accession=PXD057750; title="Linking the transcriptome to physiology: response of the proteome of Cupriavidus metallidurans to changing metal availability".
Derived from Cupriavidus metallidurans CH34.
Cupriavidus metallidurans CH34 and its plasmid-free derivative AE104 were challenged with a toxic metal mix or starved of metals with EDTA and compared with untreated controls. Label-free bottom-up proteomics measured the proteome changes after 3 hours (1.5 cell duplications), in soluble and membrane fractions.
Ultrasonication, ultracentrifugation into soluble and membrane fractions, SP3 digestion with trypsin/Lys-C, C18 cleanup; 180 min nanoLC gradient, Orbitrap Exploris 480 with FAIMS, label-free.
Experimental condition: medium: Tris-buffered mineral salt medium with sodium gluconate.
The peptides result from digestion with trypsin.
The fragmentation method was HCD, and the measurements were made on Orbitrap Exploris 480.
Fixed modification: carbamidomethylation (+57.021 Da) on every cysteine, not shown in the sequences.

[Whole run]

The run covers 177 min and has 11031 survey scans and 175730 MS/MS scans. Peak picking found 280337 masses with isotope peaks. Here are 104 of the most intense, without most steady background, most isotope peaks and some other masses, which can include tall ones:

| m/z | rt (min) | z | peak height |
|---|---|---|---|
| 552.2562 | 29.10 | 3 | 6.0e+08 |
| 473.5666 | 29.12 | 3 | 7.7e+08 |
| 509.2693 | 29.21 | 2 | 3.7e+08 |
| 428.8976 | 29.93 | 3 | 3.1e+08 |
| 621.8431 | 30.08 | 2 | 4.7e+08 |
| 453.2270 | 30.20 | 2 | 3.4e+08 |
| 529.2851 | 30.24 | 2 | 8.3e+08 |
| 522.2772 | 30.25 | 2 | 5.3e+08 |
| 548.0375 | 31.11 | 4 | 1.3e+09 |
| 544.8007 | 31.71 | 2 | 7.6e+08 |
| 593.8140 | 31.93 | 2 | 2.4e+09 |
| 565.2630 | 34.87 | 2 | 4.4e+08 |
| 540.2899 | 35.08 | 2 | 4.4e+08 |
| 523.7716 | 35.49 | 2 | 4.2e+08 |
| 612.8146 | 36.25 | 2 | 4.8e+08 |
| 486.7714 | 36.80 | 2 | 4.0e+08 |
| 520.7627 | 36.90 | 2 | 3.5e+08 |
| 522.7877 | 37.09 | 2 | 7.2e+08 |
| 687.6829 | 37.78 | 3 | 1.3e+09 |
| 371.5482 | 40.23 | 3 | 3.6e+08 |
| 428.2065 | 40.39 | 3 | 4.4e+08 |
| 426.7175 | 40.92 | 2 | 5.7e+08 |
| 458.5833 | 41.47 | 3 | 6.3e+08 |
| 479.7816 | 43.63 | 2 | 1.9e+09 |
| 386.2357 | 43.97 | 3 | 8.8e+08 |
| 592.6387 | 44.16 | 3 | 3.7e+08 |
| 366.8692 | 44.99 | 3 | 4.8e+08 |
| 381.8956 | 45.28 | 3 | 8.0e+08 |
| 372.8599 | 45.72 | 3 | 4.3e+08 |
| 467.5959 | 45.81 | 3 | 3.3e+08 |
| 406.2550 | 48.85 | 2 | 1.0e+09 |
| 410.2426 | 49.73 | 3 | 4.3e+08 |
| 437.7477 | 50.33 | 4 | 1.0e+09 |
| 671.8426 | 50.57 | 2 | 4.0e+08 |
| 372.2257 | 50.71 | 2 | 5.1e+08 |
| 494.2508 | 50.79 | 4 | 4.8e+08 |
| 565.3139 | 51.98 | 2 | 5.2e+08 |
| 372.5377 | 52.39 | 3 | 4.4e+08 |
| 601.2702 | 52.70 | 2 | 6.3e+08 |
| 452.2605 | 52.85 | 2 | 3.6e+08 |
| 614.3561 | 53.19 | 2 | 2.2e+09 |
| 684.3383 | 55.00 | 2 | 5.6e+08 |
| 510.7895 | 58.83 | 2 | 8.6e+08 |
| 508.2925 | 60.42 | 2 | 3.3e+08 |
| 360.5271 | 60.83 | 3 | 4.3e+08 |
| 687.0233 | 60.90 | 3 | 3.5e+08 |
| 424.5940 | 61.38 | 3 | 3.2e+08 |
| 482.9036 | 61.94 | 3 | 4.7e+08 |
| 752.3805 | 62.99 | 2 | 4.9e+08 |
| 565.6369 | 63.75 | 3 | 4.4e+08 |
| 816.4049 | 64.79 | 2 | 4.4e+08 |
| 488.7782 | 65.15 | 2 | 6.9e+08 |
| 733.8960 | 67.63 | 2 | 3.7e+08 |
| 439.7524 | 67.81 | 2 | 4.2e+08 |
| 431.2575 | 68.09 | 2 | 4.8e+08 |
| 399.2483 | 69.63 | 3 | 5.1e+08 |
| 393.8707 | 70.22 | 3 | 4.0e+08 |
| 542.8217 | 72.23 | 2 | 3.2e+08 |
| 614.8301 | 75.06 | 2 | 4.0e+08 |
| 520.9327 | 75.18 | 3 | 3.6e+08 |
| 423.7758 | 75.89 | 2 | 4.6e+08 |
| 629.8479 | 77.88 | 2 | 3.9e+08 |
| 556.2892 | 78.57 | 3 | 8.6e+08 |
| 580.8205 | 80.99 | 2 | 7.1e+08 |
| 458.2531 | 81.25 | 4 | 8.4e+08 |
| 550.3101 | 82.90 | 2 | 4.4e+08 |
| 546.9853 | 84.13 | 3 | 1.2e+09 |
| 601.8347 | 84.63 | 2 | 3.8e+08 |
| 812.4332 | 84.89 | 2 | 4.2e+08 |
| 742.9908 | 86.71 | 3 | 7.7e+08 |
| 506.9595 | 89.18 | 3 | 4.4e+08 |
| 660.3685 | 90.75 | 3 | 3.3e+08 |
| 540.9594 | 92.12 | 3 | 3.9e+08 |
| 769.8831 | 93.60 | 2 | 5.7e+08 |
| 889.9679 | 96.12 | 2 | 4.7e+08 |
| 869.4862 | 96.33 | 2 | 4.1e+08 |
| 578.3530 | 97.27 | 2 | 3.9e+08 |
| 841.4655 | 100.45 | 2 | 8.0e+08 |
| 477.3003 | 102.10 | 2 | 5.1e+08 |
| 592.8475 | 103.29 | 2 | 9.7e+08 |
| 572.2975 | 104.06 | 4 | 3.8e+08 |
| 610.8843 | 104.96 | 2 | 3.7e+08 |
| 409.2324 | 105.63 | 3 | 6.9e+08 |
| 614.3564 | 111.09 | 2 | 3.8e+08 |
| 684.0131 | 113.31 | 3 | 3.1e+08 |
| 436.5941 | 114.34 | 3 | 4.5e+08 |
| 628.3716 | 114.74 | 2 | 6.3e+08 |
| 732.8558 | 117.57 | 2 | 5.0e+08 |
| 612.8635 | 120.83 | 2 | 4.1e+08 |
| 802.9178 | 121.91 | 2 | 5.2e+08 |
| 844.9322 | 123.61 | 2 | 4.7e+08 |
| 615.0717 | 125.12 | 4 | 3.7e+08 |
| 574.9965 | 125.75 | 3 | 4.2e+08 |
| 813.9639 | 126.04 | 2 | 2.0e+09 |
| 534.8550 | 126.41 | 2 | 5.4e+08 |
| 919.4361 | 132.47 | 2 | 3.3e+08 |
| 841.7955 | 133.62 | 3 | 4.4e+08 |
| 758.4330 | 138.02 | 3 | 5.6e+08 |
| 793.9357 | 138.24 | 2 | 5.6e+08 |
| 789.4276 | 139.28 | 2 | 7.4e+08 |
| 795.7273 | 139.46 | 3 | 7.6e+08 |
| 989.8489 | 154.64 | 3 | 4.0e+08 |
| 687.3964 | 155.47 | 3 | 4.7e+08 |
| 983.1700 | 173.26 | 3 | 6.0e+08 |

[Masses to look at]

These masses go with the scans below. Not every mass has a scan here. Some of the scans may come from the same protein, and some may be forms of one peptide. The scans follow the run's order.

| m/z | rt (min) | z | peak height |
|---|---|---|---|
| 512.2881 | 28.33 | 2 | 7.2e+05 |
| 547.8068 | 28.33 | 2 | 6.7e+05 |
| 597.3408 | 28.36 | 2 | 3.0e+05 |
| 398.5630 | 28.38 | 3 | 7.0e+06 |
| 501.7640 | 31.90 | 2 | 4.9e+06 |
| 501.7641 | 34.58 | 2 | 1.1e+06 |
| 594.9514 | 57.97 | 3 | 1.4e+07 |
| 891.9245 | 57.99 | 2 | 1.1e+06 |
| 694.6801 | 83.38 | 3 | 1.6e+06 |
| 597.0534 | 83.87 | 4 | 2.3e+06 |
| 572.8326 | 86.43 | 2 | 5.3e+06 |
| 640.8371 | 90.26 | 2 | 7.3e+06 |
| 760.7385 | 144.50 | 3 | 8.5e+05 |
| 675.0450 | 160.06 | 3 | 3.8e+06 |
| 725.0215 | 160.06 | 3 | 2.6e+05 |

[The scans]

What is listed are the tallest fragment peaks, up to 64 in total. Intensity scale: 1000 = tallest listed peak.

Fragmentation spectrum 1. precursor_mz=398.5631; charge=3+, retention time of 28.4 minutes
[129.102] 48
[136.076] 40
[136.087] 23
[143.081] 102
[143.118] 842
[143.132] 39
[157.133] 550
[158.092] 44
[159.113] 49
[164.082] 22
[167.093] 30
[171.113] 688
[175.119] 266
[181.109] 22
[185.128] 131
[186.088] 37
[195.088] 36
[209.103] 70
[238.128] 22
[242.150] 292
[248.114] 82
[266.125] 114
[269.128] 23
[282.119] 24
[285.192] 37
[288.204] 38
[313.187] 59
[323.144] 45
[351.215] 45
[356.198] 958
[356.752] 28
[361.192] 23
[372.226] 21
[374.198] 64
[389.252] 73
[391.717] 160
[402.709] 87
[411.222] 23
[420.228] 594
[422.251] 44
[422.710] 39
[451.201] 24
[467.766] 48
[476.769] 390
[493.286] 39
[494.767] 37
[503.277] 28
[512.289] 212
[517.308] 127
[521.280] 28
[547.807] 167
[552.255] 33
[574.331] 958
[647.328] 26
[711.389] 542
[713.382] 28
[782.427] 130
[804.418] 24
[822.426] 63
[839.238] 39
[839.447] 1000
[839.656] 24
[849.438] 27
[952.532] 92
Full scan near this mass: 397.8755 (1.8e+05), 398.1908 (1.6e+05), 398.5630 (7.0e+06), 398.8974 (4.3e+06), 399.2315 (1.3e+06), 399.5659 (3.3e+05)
Proposed sequence: VAAIGAHGQTIR (confidence 0.99)
From: Anhydro-N-acetylmuramic acid kinase (anmK, Q1LRC5)
Assignments: {"143.081": "internal AA", "143.118": "a2+", "157.133": "internal AI-CO", "158.092": "y1-NH3+", "167.093": "internal HG-CO", "171.113": "b2+", "175.119": "y1+", "181.109": "internal AH-CO", "185.128": "internal AI", "186.088": "internal GQ", "195.088": "internal HG", "209.103": "internal AH", "242.150": "b3+", "266.125": "internal GAH", "288.204": "y2+", "313.187": "internal AAIG", "323.144": "internal HGQ", "356.198": "y6++", "372.226": "y3-NH3+", "389.252": "y3+", "391.717": "y7++", "411.222": "y8-H2O++", "420.228": "y8++", "467.766": "y9-H2O++", "476.769": "y9++", "512.289": "y10++", "517.308": "y4+", "547.807": "y11++", "574.331": "y5+", "711.389": "y6+", "782.427": "y7+", "822.426": "y8-NH3+", "839.447": "y8+", "952.532": "y9+"}

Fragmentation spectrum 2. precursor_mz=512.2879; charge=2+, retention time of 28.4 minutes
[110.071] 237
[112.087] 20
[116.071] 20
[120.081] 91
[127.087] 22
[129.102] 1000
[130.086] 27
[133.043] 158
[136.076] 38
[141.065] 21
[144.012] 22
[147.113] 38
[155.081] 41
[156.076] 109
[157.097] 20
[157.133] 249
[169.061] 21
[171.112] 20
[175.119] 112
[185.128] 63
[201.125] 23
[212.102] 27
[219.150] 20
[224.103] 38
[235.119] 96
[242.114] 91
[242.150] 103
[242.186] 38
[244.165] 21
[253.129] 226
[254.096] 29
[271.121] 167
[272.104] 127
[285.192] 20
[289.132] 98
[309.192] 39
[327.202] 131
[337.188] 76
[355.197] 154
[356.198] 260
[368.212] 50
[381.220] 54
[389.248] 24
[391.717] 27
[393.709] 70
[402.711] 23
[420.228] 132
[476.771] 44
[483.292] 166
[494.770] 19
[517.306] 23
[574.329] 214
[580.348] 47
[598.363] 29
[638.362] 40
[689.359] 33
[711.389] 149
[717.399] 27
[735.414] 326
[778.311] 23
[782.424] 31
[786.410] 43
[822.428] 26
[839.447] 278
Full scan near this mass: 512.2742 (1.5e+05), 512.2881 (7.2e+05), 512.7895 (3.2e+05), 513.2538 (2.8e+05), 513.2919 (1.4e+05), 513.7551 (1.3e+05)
Compared with scan 1, this peptide measures about 170.11 Da lighter. Shared peaks include that scan's y5+, y6+, y6++, y7+, y7++, y8+, y8++ and y9++.
Proposed sequence: AIGAHGQTIR (confidence 0.99)
From: Anhydro-N-acetylmuramic acid kinase (anmK, Q1LRC5)
Assignments: {"110.071": "imm(H)", "112.087": "imm(R-NH3)", "157.133": "a2+", "175.119": "y1+", "185.128": "b2+", "242.150": "b3+", "356.198": "y6++", "389.248": "y3+", "391.717": "y7++", "420.228": "y8++", "476.771": "y9++", "517.306": "y4+", "574.329": "y5+", "711.389": "y6+", "782.424": "y7+", "822.428": "y8-NH3+", "839.447": "y8+"}

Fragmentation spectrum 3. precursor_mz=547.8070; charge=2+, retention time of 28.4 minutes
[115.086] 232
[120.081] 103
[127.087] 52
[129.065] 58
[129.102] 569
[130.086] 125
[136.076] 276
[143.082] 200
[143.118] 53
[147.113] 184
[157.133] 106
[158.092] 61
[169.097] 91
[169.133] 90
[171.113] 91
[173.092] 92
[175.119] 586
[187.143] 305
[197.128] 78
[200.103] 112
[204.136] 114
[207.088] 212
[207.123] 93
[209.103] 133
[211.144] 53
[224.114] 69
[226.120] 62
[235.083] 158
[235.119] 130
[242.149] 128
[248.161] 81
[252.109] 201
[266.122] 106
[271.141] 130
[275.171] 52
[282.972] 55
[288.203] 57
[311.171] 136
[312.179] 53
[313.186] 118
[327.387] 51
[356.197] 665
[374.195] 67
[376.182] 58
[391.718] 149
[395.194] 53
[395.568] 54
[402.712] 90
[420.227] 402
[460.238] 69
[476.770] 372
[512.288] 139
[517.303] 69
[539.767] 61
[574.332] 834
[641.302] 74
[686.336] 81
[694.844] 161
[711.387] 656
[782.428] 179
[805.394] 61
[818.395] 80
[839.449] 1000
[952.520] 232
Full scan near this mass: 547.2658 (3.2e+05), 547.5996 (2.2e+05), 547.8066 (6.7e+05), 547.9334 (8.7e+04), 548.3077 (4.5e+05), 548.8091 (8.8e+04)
Relative to scan 2, this peptide measures about 71.04 Da heavier. The two peak together, so the shorter may have broken off the longer in the ion source. The peaks in common include that scan's y5+, y6+, y6++, y7+, y7++, y8+, y8++ and y9++. Moved by the same mass: scan 2's b3+ to 313.186 (b4+ here).
Proposed sequence: AAIGAHGQTIR (confidence 0.99)
From: Anhydro-N-acetylmuramic acid kinase (anmK, Q1LRC5)
Assignments: {"115.086": "a2+", "129.065": "internal GA", "143.082": "b2+", "143.118": "internal IG-CO", "158.092": "y1-NH3+", "171.113": "internal IG", "175.119": "y1+", "209.103": "internal AH", "242.149": "internal AIG", "266.122": "internal GAH", "288.203": "y2+", "313.186": "b4+", "356.197": "y6++", "391.718": "y7++", "420.227": "y8++", "476.770": "y9++", "512.288": "y10++", "517.303": "y4+", "574.332": "y5+", "711.387": "y6+", "782.428": "y7+", "839.449": "y8+", "952.520": "y9+"}

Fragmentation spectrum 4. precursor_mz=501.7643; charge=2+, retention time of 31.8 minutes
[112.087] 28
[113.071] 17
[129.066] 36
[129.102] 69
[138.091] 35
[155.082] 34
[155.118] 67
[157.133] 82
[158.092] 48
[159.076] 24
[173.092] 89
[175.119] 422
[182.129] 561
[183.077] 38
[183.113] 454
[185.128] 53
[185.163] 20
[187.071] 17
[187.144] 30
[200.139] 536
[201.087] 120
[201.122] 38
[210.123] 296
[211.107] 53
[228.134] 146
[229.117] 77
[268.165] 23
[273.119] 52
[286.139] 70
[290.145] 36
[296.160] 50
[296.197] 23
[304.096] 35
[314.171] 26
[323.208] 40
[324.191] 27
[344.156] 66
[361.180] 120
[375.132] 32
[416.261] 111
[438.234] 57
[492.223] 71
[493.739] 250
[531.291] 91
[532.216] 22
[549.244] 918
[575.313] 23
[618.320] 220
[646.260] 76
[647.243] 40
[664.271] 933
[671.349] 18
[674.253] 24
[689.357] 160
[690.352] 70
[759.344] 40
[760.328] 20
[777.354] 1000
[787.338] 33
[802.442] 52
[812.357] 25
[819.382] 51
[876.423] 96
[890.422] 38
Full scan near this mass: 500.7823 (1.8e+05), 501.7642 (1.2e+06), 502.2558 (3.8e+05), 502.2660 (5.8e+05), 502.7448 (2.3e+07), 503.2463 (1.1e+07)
Proposed sequence: EALASN[+0.9840]GLAR (confidence 0.99)
From: Anhydro-N-acetylmuramic acid kinase (anmK, Q1LRC5)
Assignments: {"112.087": "imm(R-NH3)", "158.092": "y1-NH3+", "173.092": "a2+", "175.119": "y1+", "183.077": "b2-H2O+", "201.087": "b2+", "296.160": "b3-H2O+", "314.171": "b3+", "416.261": "y4+", "531.291": "y5+", "618.320": "y6+", "671.349": "y7-H2O+", "689.357": "y7+", "802.442": "y8+"}

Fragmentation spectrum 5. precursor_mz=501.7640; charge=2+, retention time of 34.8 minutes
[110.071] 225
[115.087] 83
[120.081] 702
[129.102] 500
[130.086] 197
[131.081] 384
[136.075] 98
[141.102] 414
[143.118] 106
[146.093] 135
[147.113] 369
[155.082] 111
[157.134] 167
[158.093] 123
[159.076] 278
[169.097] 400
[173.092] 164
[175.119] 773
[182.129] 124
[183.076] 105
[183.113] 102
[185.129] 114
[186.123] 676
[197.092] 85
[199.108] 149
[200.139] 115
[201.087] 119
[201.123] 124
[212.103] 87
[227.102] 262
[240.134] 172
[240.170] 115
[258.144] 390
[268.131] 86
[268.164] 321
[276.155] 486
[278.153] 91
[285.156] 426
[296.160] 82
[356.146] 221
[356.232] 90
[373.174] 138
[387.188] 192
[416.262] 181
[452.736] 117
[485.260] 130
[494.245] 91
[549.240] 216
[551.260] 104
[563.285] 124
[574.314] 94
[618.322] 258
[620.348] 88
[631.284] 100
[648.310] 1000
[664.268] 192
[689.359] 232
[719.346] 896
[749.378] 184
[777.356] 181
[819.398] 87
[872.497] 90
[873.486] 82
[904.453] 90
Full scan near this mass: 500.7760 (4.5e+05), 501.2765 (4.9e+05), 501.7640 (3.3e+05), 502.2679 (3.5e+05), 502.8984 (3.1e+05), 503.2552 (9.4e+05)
The same precursor as scan 4, but 3 min later. The peaks in common include that scan's b2+, y1+, y4+, y6+ and y7+.
Proposed sequence: EALASN[+0.9840]GLAR (confidence 0.85) or anything else (confidence 0.15)
From: Anhydro-N-acetylmuramic acid kinase (anmK, Q1LRC5)
Assignments: {"158.093": "y1-NH3+", "173.092": "a2+", "175.119": "y1+", "183.076": "b2-H2O+", "201.087": "b2+", "296.160": "b3-H2O+", "416.262": "y4+", "618.322": "y6+", "689.359": "y7+", "873.486": "y9+"}

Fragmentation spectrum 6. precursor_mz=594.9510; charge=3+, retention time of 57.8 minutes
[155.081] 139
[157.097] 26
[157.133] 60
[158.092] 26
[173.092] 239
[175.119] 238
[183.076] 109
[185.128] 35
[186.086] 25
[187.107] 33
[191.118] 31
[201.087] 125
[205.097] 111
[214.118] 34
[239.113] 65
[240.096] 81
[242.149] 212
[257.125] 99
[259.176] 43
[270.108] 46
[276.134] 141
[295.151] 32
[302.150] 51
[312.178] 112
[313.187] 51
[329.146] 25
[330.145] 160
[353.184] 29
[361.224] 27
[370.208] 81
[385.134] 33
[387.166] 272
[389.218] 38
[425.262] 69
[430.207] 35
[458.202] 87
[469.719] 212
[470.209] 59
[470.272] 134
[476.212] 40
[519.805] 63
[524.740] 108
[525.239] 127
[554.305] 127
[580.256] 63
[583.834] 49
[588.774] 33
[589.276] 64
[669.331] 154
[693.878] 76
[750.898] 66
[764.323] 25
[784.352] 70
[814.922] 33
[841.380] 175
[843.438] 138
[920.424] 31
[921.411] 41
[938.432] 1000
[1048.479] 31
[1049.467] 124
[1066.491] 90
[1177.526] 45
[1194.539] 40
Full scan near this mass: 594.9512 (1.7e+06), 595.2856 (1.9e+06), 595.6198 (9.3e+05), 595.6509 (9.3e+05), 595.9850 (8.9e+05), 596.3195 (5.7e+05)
Proposed sequence: EAFGALQQPGDDEIHR (confidence 0.99)
From: Anhydro-N-acetylmuramic acid kinase (anmK, Q1LRC5)
Assignments: {"155.081": "internal PG", "157.133": "internal AL-CO", "158.092": "y1-NH3+", "173.092": "a2+", "175.119": "y1+", "183.076": "b2-H2O+", "185.128": "internal AL", "201.087": "b2+", "205.097": "internal FG", "242.149": "internal LQ", "257.125": "internal QQ", "270.108": "internal PGD", "276.134": "internal AFG", "295.151": "y2-NH3+", "312.178": "y2+", "313.187": "internal ALQ", "330.145": "b3-H2O+", "370.208": "internal LQQ", "385.134": "internal PGDD", "387.166": "b4-H2O+", "389.218": "internal FGAL", "425.262": "y3+", "458.202": "b5-H2O+", "469.719": "y8++", "476.212": "b5+", "524.740": "y9-H2O++", "525.239": "y9-NH3++", "554.305": "y4+", "588.774": "y10-H2O++", "589.276": "precursor-NH3+++", "669.331": "y5+", "784.352": "y6+", "841.380": "y7+", "920.424": "y8-H2O+", "921.411": "y8-NH3+", "938.432": "y8+", "1048.479": "y9-H2O+", "1049.467": "y9-NH3+", "1066.491": "y9+", "1177.526": "y10-NH3+", "1194.539": "y10+"}

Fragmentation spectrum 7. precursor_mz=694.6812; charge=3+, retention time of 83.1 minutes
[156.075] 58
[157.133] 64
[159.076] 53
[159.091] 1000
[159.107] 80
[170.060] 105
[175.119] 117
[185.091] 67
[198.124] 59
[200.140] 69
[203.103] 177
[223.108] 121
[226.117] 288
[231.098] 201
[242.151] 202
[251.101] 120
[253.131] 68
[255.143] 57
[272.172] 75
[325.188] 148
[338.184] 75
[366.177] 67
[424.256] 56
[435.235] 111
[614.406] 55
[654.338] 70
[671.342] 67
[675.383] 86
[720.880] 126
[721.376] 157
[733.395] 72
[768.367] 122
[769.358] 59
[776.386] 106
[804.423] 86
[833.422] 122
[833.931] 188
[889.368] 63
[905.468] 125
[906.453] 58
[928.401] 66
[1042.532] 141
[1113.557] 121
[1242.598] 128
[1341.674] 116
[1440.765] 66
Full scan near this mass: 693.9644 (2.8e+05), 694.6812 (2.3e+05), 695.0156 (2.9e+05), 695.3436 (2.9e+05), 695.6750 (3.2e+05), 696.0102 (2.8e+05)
Proposed sequence: TEWPQVVEAHTEATLQSR (confidence 0.99)
From: DUF2486 family protein (Rmet_2805, Q1LJJ8)
Assignments: {"159.091": "imm(W)", "175.119": "y1+", "198.124": "internal PQ-CO", "203.103": "a2+", "226.117": "internal PQ", "231.098": "b2+", "242.151": "internal LQ", "325.188": "internal PQV", "424.256": "internal PQVV", "671.342": "y12++", "675.383": "y6+", "720.880": "y13++", "721.376": "y13++ M+1", "776.386": "y14-NH3++", "804.423": "y7+", "833.422": "y15++", "833.931": "y15++ M+1", "905.468": "y8+", "1042.532": "y9+", "1113.557": "y10+", "1242.598": "y11+", "1341.674": "y12+", "1440.765": "y13+"}

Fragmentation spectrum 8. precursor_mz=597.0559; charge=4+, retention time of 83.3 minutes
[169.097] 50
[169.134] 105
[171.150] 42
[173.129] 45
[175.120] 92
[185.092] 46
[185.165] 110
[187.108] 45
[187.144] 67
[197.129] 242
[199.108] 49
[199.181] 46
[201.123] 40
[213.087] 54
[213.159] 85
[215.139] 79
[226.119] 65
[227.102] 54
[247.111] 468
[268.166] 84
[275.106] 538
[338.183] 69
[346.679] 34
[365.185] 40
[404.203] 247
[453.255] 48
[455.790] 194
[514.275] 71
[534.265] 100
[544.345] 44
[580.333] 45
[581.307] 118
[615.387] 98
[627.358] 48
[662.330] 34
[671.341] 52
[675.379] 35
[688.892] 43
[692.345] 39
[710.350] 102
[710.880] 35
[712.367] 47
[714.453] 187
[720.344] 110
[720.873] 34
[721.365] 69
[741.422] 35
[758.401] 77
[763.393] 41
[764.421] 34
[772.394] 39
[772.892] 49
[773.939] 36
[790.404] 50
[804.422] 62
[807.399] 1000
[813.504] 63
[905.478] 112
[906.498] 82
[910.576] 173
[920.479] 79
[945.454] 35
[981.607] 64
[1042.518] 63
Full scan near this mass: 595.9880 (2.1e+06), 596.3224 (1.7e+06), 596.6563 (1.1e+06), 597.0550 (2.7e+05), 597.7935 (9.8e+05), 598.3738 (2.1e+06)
Against scan 7, the neutral mass is about 303.17 Da heavier. The peaks in common include that scan's y1+, y6+, y7+, y8+, y9+, y12++ and y13++. Shifted by that mass: scan 7's b2+ to 534.265 (b4+ here).
Proposed sequence: FRTEWPQVVEAHTEATLQSR (confidence 0.90)
From: DUF2486 family protein (Rmet_2805, Q1LJJ8)
Assignments: {"175.120": "y1+", "534.265": "b4+", "662.330": "y12-H2O++", "671.341": "y12++", "675.379": "y6+", "712.367": "y13-NH3++", "720.344": "b5+", "720.873": "y13++", "804.422": "y7+", "905.478": "y8+", "945.454": "b7+", "1042.518": "y9+"}

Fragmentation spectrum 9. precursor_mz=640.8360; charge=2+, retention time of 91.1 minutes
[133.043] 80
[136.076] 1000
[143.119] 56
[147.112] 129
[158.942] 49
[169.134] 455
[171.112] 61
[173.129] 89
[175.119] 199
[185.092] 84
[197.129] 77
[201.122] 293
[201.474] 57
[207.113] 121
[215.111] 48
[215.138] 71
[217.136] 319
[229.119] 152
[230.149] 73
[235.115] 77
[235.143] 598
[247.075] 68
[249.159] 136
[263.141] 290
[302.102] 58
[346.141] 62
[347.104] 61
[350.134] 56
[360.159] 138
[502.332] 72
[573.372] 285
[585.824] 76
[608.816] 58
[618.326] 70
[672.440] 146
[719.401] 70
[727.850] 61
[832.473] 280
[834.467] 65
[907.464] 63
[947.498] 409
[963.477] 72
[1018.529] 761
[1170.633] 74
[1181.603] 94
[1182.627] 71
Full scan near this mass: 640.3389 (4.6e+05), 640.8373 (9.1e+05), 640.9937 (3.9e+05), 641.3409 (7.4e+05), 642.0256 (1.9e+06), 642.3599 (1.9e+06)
Proposed sequence: VYADCVATLLR (confidence 0.99)
From: Anhydro-N-acetylmuramic acid kinase (anmK, Q1LRC5)
Assignments: {"133.043": "imm(C(cam))", "136.076": "imm(Y)", "143.119": "internal VA-CO", "171.112": "internal VA", "175.119": "y1+", "197.129": "internal TL-H2O", "215.138": "internal TL", "235.143": "a2+", "263.141": "b2+", "347.104": "internal ADC", "350.134": "internal YAD", "502.332": "y4+", "573.372": "y5+", "672.440": "y6+", "832.473": "y7+", "947.498": "y8+", "1018.529": "y9+", "1181.603": "y10+"}

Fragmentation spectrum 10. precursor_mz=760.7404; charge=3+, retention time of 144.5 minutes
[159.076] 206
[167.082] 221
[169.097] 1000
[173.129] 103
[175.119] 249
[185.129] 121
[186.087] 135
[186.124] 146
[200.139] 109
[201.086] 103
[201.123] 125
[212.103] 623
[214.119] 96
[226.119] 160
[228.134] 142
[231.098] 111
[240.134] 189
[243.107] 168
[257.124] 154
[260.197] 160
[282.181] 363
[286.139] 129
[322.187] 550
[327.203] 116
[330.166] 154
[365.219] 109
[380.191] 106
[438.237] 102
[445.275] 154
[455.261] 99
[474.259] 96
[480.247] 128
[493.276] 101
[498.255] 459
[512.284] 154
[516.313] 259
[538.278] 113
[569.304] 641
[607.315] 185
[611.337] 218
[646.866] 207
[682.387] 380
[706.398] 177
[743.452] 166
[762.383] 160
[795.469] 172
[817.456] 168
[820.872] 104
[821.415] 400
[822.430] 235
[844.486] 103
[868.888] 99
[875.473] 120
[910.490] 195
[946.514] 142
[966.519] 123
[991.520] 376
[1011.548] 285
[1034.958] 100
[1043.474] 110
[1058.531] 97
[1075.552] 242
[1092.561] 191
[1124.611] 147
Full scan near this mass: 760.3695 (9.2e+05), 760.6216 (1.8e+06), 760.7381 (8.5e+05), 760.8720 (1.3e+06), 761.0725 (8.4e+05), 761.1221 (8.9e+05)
Proposed sequence: QSQHPALLAELTGIDVVADFR (confidence 0.99)
From: Anhydro-N-acetylmuramic acid kinase (anmK, Q1LRC5)
Assignments: {"175.119": "y1+", "282.181": "internal PAL", "286.139": "internal GID", "322.187": "y2+", "438.237": "b8++", "538.278": "b10++", "607.315": "y5+", "706.398": "y6+", "762.383": "b7+", "821.415": "y7+", "875.473": "b8+", "946.514": "b9+", "991.520": "y9+", "1058.531": "b10-NH3+", "1075.552": "b10+", "1092.561": "y10+"}

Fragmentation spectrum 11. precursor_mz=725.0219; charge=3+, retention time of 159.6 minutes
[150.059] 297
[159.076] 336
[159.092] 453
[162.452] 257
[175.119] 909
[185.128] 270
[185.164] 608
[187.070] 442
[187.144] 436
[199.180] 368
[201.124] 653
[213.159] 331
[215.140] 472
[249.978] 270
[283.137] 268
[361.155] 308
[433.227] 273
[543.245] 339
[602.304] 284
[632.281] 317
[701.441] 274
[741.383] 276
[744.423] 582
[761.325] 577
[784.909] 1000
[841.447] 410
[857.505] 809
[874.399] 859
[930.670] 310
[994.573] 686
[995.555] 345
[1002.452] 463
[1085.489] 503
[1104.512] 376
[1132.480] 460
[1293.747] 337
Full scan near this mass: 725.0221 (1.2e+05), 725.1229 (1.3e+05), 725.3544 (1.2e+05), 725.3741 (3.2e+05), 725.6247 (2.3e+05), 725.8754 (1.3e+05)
Proposed sequence: LVEWLDATLEEIERDPGGM (confidence 0.90)
From: DUF2486 family protein (Rmet_2805, Q1LJJ8)
Assignments: {"150.059": "y1+", "159.092": "imm(W)", "185.164": "a2+", "213.159": "b2+", "361.155": "y4+", "632.281": "y6+", "761.325": "y7+", "874.399": "y8+", "1132.480": "y10+"}
Likely co-fragmented peptide: VRTDEESGQTIISGMGELHLEILVDR, charge 4, m/z 725.12; its peaks: y1+ 175.119, y6+ 744.423, y7+ 857.505, y8+ 994.573, b9+ 1002.452

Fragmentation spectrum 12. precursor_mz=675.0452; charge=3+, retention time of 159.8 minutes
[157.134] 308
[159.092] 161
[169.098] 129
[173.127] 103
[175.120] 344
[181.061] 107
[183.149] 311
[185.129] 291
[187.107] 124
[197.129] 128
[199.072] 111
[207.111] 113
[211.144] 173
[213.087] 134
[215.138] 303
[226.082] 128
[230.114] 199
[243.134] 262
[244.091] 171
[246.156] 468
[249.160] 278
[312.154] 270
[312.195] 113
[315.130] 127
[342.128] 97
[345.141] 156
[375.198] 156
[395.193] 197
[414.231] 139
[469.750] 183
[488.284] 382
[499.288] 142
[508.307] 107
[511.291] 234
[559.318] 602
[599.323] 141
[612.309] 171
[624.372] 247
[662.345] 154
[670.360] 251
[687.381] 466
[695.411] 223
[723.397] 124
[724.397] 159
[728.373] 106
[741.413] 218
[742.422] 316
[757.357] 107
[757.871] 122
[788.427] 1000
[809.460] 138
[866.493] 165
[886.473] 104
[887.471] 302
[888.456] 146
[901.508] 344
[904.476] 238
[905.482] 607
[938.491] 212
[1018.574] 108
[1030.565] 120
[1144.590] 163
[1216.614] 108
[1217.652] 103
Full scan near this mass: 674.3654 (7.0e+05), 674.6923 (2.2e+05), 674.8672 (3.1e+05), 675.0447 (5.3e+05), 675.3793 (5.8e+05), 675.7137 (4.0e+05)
Proposed sequence: LAPLTAQLANELTQALEAR (confidence 0.99)
From: DUF2486 family protein (Rmet_2805, Q1LJJ8)
Assignments: {"157.134": "a2+", "175.120": "y1+", "185.129": "b2+", "246.156": "y2+", "312.195": "internal PLT", "315.130": "internal ANE", "375.198": "y3+", "488.284": "y4+", "511.291": "internal PLTAQ", "559.318": "y5+", "599.323": "y11-H2O++", "624.372": "internal PLTAQL", "670.360": "y6-NH3+", "687.381": "y6+", "695.411": "b7+", "788.427": "y7+", "901.508": "y8+", "1030.565": "y9+", "1144.590": "y10+"}

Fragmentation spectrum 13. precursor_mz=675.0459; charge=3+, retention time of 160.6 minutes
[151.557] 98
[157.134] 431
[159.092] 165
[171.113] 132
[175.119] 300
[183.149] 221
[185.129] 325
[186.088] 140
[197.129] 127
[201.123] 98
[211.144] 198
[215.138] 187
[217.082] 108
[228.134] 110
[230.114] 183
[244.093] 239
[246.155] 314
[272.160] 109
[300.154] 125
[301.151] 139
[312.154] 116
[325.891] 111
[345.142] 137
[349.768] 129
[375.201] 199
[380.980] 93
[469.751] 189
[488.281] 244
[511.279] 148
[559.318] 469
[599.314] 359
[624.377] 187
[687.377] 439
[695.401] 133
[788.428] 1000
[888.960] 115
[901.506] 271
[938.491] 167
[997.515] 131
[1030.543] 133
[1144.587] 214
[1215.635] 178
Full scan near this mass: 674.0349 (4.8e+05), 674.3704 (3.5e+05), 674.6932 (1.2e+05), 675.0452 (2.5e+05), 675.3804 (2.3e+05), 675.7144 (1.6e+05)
The same precursor as scan 12. The peaks in common include scan 12's y3+, y4+, y5+, y6+, y7+, y8+, y9+ and y10+.
Proposed sequence: LAPLTAQLANELTQALEAR (confidence 0.99)
From: DUF2486 family protein (Rmet_2805, Q1LJJ8)
Assignments: {"157.134": "a2+", "175.119": "y1+", "183.149": "internal PL-CO", "185.129": "b2+", "186.088": "internal AN", "197.129": "internal LT-H2O", "211.144": "internal PL", "215.138": "internal LT", "230.114": "internal TQ", "244.093": "internal NE", "246.155": "y2+", "301.151": "internal TAQ", "375.201": "y3+", "488.281": "y4+", "559.318": "y5+", "599.314": "y11-H2O++", "687.377": "y6+", "695.401": "b7+", "788.428": "y7+", "901.506": "y8+", "1030.543": "y9+", "1144.587": "y10+", "1215.635": "y11+"}

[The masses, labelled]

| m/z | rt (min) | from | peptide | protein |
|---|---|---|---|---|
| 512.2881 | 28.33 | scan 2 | AIGAHGQTIR | anmK |
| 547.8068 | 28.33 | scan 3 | AAIGAHGQTIR | anmK |
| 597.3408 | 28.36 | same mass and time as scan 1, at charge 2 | VAAIGAHGQTIR | anmK |
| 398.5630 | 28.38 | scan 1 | VAAIGAHGQTIR | anmK |
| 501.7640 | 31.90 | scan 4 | EALASN[+0.9840]GLAR | anmK |
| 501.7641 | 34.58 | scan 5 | EALASN[+0.9840]GLAR | anmK |
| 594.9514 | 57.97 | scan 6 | EAFGALQQPGDDEIHR | anmK |
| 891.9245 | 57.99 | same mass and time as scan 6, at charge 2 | EAFGALQQPGDDEIHR | anmK |
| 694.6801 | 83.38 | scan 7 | TEWPQVVEAHTEATLQSR | DUF2486 family protein (Q1LJJ8) |
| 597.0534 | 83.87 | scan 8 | FRTEWPQVVEAHTEATLQSR | DUF2486 family protein (Q1LJJ8) |
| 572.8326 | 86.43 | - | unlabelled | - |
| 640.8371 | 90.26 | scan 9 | VYADCVATLLR | anmK |
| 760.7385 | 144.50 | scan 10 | QSQHPALLAELTGIDVVADFR | anmK |
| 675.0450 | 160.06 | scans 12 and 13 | LAPLTAQLANELTQALEAR | DUF2486 family protein (Q1LJJ8) |
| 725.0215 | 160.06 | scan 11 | LVEWLDATLEEIERDPGGM | DUF2486 family protein (Q1LJJ8) |

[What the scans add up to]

- Scans 1, 2, 3, 4, 5, 6, 9 and 10: 7 peptides of Anhydro-N-acetylmuramic acid kinase (anmK, Q1LRC5). These scans cover residues 51-87, 96-107 and 121-141 of its 380 residues.
- Scans 7, 8, 11, 12 and 13: 4 peptides of DUF2486 family protein (Rmet_2805, Q1LJJ8). These scans cover residues 113-170 of its 170 residues.